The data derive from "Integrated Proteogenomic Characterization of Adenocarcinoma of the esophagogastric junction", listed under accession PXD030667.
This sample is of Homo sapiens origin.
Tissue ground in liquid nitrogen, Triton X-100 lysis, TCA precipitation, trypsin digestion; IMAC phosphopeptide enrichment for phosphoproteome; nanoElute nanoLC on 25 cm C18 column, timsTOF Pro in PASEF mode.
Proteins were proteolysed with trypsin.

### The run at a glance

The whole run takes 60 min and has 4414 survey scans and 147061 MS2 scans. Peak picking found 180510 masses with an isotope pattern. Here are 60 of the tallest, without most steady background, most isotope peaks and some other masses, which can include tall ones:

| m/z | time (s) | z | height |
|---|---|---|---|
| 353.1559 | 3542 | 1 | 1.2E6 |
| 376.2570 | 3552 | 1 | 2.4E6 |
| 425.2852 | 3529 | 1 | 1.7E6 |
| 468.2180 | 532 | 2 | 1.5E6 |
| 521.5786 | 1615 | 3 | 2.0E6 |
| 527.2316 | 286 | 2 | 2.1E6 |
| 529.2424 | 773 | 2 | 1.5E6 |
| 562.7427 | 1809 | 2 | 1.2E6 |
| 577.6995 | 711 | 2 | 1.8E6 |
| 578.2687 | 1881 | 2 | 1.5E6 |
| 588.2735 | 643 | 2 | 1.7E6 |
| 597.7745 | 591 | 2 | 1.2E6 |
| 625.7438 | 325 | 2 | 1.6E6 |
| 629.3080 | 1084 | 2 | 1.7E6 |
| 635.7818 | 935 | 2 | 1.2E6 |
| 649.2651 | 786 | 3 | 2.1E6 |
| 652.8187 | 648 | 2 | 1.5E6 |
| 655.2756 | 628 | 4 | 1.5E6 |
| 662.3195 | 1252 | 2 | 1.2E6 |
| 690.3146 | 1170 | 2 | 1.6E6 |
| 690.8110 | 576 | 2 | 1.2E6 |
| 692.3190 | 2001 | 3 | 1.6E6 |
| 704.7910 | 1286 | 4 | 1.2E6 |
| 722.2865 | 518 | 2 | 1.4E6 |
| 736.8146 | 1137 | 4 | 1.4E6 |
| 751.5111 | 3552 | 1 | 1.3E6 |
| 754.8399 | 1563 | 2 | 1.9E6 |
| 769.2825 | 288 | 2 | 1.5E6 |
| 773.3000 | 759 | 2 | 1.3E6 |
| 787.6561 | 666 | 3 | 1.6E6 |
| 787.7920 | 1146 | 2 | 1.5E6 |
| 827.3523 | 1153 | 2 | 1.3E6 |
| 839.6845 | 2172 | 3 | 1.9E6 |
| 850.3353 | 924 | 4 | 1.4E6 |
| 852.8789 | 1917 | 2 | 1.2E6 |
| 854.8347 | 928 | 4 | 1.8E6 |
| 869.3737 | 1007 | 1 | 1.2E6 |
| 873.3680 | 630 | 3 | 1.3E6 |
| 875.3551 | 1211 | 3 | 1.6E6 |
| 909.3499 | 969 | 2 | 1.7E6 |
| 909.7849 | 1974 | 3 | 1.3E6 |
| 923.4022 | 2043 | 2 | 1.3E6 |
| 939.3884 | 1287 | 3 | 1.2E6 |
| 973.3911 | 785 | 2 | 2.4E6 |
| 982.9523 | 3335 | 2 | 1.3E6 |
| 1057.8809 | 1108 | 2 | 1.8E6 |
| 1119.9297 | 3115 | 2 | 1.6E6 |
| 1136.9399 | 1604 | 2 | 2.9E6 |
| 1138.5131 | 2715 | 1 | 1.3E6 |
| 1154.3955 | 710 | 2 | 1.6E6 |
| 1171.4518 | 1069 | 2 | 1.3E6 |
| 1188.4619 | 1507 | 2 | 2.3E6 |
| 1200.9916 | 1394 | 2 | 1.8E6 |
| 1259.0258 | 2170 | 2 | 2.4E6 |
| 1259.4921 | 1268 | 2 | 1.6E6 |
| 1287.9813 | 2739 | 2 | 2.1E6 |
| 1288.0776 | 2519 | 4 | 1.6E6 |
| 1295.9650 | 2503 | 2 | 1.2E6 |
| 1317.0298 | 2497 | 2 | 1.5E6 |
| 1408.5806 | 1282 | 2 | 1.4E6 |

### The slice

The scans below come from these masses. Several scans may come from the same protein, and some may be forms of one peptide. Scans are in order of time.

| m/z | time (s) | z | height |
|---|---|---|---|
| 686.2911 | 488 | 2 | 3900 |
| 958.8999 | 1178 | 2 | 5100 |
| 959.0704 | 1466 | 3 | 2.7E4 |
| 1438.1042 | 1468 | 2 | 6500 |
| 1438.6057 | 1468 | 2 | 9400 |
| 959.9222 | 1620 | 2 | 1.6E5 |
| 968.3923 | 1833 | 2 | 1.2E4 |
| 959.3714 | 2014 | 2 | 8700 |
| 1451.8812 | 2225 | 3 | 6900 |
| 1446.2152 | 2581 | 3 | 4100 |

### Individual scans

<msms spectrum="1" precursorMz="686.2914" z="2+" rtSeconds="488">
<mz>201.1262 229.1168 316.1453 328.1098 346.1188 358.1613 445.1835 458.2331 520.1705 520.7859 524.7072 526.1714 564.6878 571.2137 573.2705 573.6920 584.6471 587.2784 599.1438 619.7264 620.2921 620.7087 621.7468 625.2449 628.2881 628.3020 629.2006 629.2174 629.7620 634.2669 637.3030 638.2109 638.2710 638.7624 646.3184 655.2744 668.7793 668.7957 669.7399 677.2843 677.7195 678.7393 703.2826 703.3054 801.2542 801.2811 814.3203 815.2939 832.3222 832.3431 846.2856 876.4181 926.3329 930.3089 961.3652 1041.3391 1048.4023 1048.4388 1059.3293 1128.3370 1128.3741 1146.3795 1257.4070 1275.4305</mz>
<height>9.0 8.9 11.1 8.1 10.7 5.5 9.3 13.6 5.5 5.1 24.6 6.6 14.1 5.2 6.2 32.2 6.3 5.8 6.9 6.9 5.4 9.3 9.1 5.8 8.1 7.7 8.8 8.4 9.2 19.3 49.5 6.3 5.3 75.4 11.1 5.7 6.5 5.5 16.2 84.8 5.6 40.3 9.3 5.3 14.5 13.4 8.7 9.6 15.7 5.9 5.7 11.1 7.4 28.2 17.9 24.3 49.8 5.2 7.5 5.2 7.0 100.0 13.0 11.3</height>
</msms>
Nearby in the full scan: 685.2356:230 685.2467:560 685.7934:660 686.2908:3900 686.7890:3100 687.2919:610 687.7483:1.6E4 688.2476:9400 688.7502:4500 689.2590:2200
Labelled peaks: 458.23 -> y4, 646.32 -> y6, 876.42 -> y8, 628.30 -> y6-18, 628.29 -> b6-98, 358.16 -> b7-98(2+), 637.30 -> parent-98(2+), 677.28 -> parent-18(2+)
Match: EKS[Phospho]ATESTPGER
ID confidence: 0.75
Other possibilities: EKSAT[Phospho]ESTPGER 0.10

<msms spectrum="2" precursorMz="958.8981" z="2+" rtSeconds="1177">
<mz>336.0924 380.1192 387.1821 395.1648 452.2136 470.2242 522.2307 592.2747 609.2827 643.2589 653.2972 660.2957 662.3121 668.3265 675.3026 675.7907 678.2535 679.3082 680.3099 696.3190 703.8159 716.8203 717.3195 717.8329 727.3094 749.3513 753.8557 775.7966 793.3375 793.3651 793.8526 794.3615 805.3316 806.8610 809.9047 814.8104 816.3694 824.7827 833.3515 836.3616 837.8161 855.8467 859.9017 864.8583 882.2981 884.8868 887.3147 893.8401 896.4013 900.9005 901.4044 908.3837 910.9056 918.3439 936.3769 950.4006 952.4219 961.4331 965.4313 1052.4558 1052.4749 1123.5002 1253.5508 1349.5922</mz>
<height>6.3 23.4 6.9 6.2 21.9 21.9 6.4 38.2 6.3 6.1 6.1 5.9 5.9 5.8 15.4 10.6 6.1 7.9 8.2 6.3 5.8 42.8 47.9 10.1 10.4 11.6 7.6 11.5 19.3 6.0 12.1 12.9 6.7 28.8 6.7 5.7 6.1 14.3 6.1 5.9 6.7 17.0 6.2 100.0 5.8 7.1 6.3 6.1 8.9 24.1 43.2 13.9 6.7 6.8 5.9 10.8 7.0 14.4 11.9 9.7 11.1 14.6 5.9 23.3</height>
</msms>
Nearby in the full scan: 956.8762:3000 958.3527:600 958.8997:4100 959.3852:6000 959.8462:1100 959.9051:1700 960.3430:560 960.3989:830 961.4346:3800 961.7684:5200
Labelled peaks: 592.27 -> y5, 679.31 -> y6, 793.34 -> y7, 965.43 -> y9, 1052.47 -> y10, 1123.50 -> y11, 1349.59 -> y13, 675.30 -> y13(2+), 864.86 -> y16(2+), 908.38 -> y17(2+), 387.18 -> b4, 716.82 -> y14-98(2+), 855.85 -> y16-18(2+), 470.22 -> b5-98, 696.32 -> b7-98, 950.40 -> parent-17(2+), 380.12 -> internal PTT[Phospho], 717.32 -> y14-98(2+) 13C
Match: TSPTT[Phospho]PEASATNSPC[Carbamidomethyl]TSK
ID confidence: 0.98

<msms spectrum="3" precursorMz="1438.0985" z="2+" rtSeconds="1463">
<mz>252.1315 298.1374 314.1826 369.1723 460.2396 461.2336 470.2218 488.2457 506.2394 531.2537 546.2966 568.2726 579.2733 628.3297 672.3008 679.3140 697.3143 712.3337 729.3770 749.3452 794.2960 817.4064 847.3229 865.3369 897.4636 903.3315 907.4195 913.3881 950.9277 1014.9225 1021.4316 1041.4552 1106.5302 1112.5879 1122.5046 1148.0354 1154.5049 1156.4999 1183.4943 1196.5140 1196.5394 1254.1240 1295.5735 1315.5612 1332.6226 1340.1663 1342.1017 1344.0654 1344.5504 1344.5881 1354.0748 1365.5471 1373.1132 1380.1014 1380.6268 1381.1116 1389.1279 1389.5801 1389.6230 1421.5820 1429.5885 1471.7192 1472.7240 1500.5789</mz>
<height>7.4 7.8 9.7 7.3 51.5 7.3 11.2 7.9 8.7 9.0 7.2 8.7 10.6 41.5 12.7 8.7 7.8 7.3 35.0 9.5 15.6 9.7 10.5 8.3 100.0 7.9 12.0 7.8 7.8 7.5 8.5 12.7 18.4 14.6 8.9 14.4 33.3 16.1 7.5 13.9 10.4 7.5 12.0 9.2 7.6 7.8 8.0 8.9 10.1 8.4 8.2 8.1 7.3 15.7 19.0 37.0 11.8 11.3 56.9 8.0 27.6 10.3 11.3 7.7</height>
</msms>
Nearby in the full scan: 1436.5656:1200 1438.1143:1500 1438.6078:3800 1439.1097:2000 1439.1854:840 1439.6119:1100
Labelled peaks: 460.24 -> y4, 628.33 -> y6, 729.38 -> y7, 897.46 -> y9, 1112.59 -> y11, 1041.46 -> y20(2+), 1154.50 -> y22(2+), 1344.07 -> y25(2+), 794.30 -> b7, 865.34 -> b8, 369.17 -> b4-18, 470.22 -> b5-98, 847.32 -> b8-18, 1389.13 -> parent-98(2+), 1429.59 -> parent-17(2+), 298.14 -> internal PEA
Match: TSPTT[Phospho]PEASATNS[Phospho]PC[Carbamidomethyl]TSKPATPAPSEK
ID confidence: 0.20
Other possibilities: TSPTT[Phospho]PEASATNSPC[Carbamidomethyl]T[Phospho]SKPATPAPSEK 0.20; TSPT[Phospho]TPEASATNS[Phospho]PC[Carbamidomethyl]TSKPATPAPSEK 0.05; TSPT[Phospho]TPEASATNSPC[Carbamidomethyl]T[Phospho]SKPATPAPSEK 0.05

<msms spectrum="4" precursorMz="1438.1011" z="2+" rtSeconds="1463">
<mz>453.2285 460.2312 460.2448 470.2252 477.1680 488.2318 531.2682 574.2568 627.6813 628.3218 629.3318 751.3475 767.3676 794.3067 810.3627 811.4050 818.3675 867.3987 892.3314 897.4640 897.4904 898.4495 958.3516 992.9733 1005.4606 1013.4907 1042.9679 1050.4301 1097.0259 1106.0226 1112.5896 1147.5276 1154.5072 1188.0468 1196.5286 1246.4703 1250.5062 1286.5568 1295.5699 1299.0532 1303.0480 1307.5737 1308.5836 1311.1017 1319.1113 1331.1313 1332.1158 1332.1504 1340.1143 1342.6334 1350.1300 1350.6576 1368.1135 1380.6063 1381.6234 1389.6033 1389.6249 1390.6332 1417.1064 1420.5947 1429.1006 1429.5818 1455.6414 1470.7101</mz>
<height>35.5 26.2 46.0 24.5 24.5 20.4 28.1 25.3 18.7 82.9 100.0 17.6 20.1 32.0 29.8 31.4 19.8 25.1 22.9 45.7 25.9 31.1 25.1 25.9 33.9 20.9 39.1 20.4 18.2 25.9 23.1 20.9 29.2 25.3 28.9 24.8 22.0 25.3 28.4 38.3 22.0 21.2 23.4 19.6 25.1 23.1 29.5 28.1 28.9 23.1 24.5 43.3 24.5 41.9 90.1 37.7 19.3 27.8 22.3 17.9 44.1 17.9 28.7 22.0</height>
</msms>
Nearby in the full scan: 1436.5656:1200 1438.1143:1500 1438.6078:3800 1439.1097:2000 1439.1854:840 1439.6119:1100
Labelled peaks: 460.24 -> y4, 531.27 -> y5, 628.32 -> y6, 897.46 -> y9, 1112.59 -> y11, 1470.71 -> y14, 1154.51 -> y22(2+), 794.31 -> b7, 810.36 -> y15-18(2+), 867.40 -> y16-18(2+), 1196.53 -> y23-17(2+), 1295.57 -> y25-17(2+), 470.23 -> b5-98, 767.37 -> b8-98, 1429.10 -> parent-18(2+), 1429.58 -> parent-17(2+)
Match: TS[Phospho]PTTPEASATNS[Phospho]PC[Carbamidomethyl]TSKPATPAPSEK
ID confidence: 0.30
Other possibilities: TSPTT[Phospho]PEASATNS[Phospho]PC[Carbamidomethyl]TSKPATPAPSEK 0.10; T[Phospho]SPTTPEASATNS[Phospho]PC[Carbamidomethyl]TSKPATPAPSEK 0.10; TS[Phospho]PTTPEAS[Phospho]ATNSPC[Carbamidomethyl]TSKPATPAPSEK 0.10

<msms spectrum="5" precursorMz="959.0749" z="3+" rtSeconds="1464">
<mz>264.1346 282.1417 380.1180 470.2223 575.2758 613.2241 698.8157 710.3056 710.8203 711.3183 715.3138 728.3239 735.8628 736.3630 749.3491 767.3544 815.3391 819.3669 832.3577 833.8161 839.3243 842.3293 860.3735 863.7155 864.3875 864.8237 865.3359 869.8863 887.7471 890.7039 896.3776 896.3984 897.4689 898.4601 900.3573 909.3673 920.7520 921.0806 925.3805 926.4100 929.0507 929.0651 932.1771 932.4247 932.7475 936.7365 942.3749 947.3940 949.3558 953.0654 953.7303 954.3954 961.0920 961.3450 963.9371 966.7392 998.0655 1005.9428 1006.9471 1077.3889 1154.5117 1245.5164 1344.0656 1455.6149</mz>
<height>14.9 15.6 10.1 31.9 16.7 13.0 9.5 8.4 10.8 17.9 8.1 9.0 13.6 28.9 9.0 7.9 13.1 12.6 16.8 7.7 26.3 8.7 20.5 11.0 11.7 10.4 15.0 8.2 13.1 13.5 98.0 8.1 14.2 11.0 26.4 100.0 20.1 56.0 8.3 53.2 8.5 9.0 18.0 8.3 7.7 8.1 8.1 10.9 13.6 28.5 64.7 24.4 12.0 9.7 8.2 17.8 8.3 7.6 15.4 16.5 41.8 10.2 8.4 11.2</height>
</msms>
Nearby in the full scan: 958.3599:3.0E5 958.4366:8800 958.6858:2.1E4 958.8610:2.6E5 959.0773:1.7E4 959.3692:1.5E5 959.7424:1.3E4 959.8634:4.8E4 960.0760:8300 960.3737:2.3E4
Labelled peaks: 897.47 -> y9, 735.86 -> y14(2+), 819.37 -> y15(2+), 1005.94 -> y19(2+), 1154.51 -> y22(2+), 1344.07 -> y25(2+), 896.38 -> y25(3+), 865.34 -> b8, 470.22 -> b5-98, 767.35 -> b8-98, 926.41 -> parent-98(3+), 953.07 -> parent-18(3+)
Match: TSPTT[Phospho]PEASATNS[Phospho]PC[Carbamidomethyl]TSKPATPAPSEK
ID confidence: 0.20
Other possibilities: TS[Phospho]PTTPEASATNS[Phospho]PC[Carbamidomethyl]TSKPATPAPSEK 0.20

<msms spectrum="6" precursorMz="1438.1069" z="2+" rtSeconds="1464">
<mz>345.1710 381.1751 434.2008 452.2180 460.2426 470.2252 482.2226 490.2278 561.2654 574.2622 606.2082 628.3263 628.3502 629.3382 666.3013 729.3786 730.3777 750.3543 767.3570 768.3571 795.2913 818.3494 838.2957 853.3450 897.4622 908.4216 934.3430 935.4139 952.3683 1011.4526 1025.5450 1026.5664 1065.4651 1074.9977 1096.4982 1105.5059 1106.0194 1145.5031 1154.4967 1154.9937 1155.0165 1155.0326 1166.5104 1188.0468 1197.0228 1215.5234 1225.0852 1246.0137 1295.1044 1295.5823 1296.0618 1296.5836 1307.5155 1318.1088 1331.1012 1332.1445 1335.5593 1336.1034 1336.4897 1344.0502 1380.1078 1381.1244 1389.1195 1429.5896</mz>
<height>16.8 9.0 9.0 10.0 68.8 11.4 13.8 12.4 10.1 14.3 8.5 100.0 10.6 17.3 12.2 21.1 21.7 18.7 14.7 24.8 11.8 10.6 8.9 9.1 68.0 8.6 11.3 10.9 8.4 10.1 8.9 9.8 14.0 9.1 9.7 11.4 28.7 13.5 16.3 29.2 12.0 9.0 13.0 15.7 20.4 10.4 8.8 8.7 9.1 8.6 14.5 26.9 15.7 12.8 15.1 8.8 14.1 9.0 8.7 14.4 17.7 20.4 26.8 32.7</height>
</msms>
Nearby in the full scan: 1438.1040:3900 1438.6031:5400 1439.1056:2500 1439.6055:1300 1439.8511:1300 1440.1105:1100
Labelled peaks: 460.24 -> y4, 628.33 -> y6, 729.38 -> y7, 897.46 -> y9, 1025.55 -> y10, 1154.50 -> y22(2+), 1344.05 -> y25(2+), 952.37 -> b9, 345.17 -> y3-18, 1105.51 -> y22-98(2+), 1145.50 -> y22-18(2+), 1295.10 -> y25-98(2+), 1335.56 -> y25-17(2+), 470.23 -> b5-98, 767.36 -> b8-98, 934.34 -> b9-18, 1307.52 -> b13-18, 1389.12 -> parent-98(2+), 1429.59 -> parent-17(2+), 482.22 -> internal PAPSE, 1154.99 -> y22(2+) 13C
Match: TSPTT[Phospho]PEASATNSPC[Carbamidomethyl]TS[Phospho]KPATPAPSEK
ID confidence: 0.15
Other possibilities: TSPTT[Phospho]PEASATNS[Phospho]PC[Carbamidomethyl]TSKPATPAPSEK 0.15; TS[Phospho]PTTPEASATNSPC[Carbamidomethyl]TS[Phospho]KPATPAPSEK 0.05; TS[Phospho]PTTPEASATNS[Phospho]PC[Carbamidomethyl]TSKPATPAPSEK 0.05

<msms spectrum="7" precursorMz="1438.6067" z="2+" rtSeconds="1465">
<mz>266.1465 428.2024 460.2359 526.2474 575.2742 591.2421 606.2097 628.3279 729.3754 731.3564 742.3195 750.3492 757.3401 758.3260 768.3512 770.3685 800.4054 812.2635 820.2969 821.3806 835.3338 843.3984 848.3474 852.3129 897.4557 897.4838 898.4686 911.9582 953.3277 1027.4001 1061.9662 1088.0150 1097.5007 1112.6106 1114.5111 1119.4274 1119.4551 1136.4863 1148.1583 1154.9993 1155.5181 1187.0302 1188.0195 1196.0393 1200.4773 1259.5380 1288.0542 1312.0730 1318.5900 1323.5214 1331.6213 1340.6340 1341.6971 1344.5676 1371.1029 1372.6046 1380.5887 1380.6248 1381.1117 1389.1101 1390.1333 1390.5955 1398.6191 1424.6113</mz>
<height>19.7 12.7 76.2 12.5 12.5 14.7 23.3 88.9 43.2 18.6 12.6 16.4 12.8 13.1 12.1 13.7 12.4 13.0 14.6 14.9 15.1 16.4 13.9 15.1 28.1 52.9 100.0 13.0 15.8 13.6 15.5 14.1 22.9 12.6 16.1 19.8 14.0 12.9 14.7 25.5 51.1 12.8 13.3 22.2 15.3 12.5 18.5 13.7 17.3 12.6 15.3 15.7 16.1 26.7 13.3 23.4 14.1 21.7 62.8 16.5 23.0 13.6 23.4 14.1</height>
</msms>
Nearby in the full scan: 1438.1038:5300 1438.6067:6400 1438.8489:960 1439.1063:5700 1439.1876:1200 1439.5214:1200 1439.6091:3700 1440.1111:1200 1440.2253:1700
Labelled peaks: 460.24 -> y4, 628.33 -> y6, 729.38 -> y7, 800.41 -> y8, 897.46 -> y9, 770.37 -> y15-98(2+), 1196.04 -> y23-18(2+), 1389.11 -> parent-98(2+), 266.15 -> internal PAP, 526.25 -> internal PTTPE
Match: TS[Phospho]PTTPEASATNSPC[Carbamidomethyl]TS[Phospho]KPATPAPSEK at M+1
ID confidence: 0.10
Other possibilities: T[Phospho]SPTTPEASATNSPC[Carbamidomethyl]TS[Phospho]KPATPAPSEK at M+1 0.10; T[Phospho]S[Phospho]PTTPEASATNSPC[Carbamidomethyl]TSKPATPAPSEK at M+1 0.05

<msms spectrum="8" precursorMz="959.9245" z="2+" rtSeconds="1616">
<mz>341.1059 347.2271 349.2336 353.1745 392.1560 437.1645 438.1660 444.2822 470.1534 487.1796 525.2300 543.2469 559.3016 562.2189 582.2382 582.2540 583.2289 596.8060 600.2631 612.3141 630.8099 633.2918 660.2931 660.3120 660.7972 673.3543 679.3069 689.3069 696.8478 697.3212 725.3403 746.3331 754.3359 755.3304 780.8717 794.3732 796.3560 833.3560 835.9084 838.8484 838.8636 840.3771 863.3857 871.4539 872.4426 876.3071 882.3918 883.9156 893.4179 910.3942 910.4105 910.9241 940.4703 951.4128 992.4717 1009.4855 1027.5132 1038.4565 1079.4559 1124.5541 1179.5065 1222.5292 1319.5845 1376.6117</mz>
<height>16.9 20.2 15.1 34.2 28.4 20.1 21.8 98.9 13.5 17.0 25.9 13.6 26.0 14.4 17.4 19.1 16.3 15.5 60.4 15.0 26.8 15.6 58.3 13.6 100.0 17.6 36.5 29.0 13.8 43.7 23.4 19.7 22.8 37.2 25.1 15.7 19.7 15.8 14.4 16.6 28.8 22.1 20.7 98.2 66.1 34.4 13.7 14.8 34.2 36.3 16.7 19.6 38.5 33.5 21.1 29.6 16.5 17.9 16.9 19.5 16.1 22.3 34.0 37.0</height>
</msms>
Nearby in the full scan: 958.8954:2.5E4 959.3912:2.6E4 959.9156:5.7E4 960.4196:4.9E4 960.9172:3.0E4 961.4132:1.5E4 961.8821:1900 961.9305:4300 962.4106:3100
Labelled peaks: 347.23 -> y3, 444.28 -> y4, 559.30 -> y5, 673.35 -> y6, 871.45 -> y8, 1038.46 -> y9, 1222.53 -> y11, 1319.58 -> y12, 660.29 -> y12(2+), 1376.61 -> y13, 746.33 -> y14(2+), 838.86 -> y16(2+), 543.25 -> b5, 600.26 -> b6, 697.32 -> b7, 794.37 -> b8, 940.47 -> y9-98, 1027.51 -> y10-98, 1124.55 -> y11-98, 525.23 -> b5-18, 582.25 -> b6-18, 583.23 -> b6-17, 679.31 -> b7-18, 863.39 -> b9-18, 910.92 -> parent-98(2+), 951.41 -> parent-17(2+)
Match: ELQGDGPPSS[Phospho]PTNDPTVK
ID confidence: 0.98

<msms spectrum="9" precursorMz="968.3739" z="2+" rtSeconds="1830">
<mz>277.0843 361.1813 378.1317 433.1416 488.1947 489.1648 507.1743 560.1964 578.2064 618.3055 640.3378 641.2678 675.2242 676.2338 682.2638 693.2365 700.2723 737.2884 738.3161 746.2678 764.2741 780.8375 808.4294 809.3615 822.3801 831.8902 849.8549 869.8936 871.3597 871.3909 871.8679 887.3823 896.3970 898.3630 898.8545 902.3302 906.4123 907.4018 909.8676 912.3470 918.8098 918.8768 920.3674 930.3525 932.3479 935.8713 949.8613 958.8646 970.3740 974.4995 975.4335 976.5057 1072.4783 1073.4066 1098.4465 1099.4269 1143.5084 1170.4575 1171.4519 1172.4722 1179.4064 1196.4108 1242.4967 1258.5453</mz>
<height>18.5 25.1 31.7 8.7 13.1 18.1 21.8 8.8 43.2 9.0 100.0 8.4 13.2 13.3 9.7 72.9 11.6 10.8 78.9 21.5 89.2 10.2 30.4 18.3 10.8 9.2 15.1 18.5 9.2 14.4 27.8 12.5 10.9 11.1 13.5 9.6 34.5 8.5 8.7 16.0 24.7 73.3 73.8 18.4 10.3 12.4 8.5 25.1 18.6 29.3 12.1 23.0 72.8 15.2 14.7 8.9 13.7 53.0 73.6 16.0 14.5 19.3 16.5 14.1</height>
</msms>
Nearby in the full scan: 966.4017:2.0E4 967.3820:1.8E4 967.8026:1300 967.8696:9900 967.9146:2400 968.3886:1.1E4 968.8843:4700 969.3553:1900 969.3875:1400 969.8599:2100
Labelled peaks: 361.18 -> y3, 641.27 -> y5, 738.32 -> y6, 809.36 -> y7, 906.41 -> y8, 1073.41 -> y9, 1170.46 -> y10, 277.08 -> b2, 378.13 -> b3, 507.17 -> b4, 578.21 -> b5, 693.24 -> b6, 764.27 -> b7, 1196.41 -> b11, 640.34 -> y6-98, 808.43 -> y8-98, 975.43 -> y9-98, 1072.48 -> y10-98, 1143.51 -> y11-98, 1258.55 -> y12-98, 489.16 -> b4-18, 560.20 -> b5-18, 675.22 -> b6-18, 700.27 -> b7-64, 746.27 -> b7-18, 930.35 -> b9-98, 1098.45 -> b11-98, 676.23 -> b6-18 13C, 1171.45 -> y10 13C
Match: M[Oxidation]ETEADAPS[Phospho]PAPS[Phospho]LGER at M+2
ID confidence: 0.99

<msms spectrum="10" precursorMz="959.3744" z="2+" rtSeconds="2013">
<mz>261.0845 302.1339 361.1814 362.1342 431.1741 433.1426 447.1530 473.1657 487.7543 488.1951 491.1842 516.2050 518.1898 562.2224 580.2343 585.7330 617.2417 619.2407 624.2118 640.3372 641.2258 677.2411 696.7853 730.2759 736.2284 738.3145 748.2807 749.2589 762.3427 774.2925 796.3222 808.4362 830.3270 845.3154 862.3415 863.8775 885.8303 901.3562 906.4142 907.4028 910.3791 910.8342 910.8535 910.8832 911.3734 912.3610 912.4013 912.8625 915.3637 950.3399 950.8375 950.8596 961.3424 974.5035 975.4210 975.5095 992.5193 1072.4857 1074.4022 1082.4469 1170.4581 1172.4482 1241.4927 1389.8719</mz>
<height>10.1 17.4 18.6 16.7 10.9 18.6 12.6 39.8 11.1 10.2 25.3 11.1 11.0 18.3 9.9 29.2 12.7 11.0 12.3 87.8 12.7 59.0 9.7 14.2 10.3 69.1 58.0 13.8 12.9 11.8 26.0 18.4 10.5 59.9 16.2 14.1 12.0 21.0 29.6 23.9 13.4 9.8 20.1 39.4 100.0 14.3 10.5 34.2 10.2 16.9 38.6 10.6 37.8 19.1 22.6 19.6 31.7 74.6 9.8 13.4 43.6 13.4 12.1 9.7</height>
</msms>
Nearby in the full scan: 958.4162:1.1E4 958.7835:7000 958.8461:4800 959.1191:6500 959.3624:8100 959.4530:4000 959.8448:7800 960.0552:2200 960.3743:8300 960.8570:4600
Labelled peaks: 361.18 -> y3, 738.31 -> y6, 906.41 -> y8, 1170.46 -> y10, 585.73 -> y10(2+), 1241.49 -> y11, 362.13 -> b3, 491.18 -> b4, 562.22 -> b5, 677.24 -> b6, 748.28 -> b7, 640.34 -> y6-98, 808.44 -> y8-98, 975.42 -> y9-98, 1072.49 -> y10-98, 473.17 -> b4-18, 730.28 -> b7-18, 1082.45 -> b11-98, 910.38 -> parent-98(2+), 950.86 -> parent-17(2+), 302.13 -> internal TEA, 431.17 -> internal ETEA
Match: METEADAPS[Phospho]PAPS[Phospho]LGER
ID confidence: 0.99

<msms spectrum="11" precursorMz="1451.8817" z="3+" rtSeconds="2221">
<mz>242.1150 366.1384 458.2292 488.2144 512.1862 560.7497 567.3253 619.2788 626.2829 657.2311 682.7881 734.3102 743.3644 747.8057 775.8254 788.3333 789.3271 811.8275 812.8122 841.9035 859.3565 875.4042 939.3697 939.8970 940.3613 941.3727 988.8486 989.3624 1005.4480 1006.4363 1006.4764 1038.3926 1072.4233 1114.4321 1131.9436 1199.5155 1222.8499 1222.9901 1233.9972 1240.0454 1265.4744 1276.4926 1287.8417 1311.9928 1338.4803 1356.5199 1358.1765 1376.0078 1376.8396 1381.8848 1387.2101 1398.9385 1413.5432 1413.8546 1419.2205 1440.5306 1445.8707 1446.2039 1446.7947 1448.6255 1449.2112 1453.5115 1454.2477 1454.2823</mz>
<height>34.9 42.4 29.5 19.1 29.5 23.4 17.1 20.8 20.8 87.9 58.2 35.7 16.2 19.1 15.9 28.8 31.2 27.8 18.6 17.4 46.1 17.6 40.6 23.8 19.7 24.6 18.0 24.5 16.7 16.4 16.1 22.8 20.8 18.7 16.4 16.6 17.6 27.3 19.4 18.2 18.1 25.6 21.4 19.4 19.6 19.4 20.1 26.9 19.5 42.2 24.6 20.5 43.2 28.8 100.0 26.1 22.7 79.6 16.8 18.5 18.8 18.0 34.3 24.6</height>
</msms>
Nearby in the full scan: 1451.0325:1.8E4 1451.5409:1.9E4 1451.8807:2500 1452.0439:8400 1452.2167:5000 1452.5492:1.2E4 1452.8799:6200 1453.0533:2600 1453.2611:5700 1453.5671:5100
Labelled peaks: 458.23 -> y4, 743.36 -> y6, 560.75 -> y9(2+), 682.79 -> y11(2+), 811.83 -> y13(2+), 619.28 -> b5, 734.31 -> b6, 939.37 -> y16-98(2+), 1072.42 -> y18-18(2+), 1440.53 -> y24-98(2+), 488.21 -> b4-17, 788.33 -> b7-17, 859.36 -> b8-17, 1419.22 -> parent-98(3+), 1445.87 -> parent-18(3+), 1446.20 -> parent-17(3+)
Match: QVNYNDAAQEDQDNQS[Phospho]EYSVGS[Phospho]EEEDEDFDERPEGR
ID confidence: 0.25
Other possibilities: QVNYNDAAQEDQDNQSEYS[Phospho]VGS[Phospho]EEEDEDFDERPEGR 0.20; QVNYNDAAQEDQDNQSEY[Phospho]SVGS[Phospho]EEEDEDFDERPEGR 0.10

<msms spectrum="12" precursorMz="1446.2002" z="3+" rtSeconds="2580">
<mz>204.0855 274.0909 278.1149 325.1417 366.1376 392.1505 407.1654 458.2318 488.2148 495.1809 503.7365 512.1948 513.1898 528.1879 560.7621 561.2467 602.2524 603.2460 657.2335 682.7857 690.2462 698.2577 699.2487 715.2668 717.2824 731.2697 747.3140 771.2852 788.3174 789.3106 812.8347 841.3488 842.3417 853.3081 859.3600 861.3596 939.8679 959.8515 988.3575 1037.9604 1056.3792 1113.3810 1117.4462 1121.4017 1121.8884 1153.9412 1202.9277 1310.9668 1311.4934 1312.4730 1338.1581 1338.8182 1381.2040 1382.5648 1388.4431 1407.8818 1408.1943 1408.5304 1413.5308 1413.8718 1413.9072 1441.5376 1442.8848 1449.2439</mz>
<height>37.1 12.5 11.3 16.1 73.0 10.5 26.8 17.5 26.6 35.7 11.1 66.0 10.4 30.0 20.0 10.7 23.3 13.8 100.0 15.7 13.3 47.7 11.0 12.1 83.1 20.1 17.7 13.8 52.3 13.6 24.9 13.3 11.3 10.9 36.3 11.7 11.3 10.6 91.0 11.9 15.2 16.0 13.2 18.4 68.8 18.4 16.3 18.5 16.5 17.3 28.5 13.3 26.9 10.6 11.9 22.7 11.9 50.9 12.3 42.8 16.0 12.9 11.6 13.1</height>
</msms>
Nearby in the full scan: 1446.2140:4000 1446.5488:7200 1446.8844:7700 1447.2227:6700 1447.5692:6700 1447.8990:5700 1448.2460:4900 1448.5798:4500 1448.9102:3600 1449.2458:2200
Labelled peaks: 458.23 -> y4, 560.76 -> y9(2+), 682.79 -> y11(2+), 747.31 -> y12(2+), 959.85 -> y15(2+), 988.36 -> y16(2+), 1121.40 -> y18(2+), 1202.93 -> y19(2+), 1310.97 -> y21(2+), 1338.16 -> y33(3+), 488.21 -> b4, 602.25 -> b5, 717.28 -> b6, 788.32 -> b7, 859.36 -> b8, 1153.94 -> y19-98(2+), 771.29 -> b7-17, 841.35 -> b8-18, 842.34 -> b8-17, 1413.53 -> parent-98(3+), 1413.87 -> parent-98(3+) 13C
Match: [Gln->pyro-Glu]-QVNYNDAAQEDQDNQSEYS[Phospho]VGS[Phospho]EEEDEDFDERPEGR
ID confidence: 0.75
Other possibilities: [Gln->pyro-Glu]-QVNYNDAAQEDQDNQSEY[Phospho]SVGS[Phospho]EEEDEDFDERPEGR 0.10

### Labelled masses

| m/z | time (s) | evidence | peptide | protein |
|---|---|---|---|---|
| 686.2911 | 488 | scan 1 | EKS[Phospho]ATESTPGER (site uncertain) | CHD3 |
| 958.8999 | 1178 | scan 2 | TSPTT[Phospho]PEASATNSPC[Carbamidomethyl]TSK | CHD3 |
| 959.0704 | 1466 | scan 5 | TSPTT[Phospho]PEASATNS[Phospho]PC[Carbamidomethyl]TSKPATPAPSEK (only a guess) | CHD3, if the peptide is right |
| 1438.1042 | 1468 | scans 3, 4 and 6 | TS[Phospho]PTTPEASATNS[Phospho]PC[Carbamidomethyl]TSKPATPAPSEK (only a guess) | CHD3, if the peptide is right |
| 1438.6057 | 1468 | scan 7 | TS[Phospho]PTTPEASATNSPC[Carbamidomethyl]TS[Phospho]KPATPAPSEK at M+1 (only a guess) | CHD3, if the peptide is right |
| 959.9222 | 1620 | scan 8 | ELQGDGPPSS[Phospho]PTNDPTVK | CHD3 |
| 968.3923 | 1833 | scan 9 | M[Oxidation]ETEADAPS[Phospho]PAPS[Phospho]LGER at M+2 | CHD3 |
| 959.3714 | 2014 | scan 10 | METEADAPS[Phospho]PAPS[Phospho]LGER | CHD3 |
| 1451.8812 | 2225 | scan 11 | QVNYNDAAQEDQDNQS[Phospho]EYSVGS[Phospho]EEEDEDFDERPEGR (only a guess) | CHD3, if the peptide is right |
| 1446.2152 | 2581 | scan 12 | [Gln->pyro-Glu]-QVNYNDAAQEDQDNQSEYS[Phospho]VGS[Phospho]EEEDEDFDERPEGR (site uncertain) | CHD3 |

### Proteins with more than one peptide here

- Scans 1, 2, 8, 9, 10 and 12: 5 peptides of Chromodomain-helicase-DNA-binding protein 3 (CHD3, Q12873). These scans cover residues 704-721, 1346-1381, 1537-1554, 1593-1609 and 1639-1650 of its 2000 residues. Scans 3, 4, 5, 6, 7 and 11 may belong here too.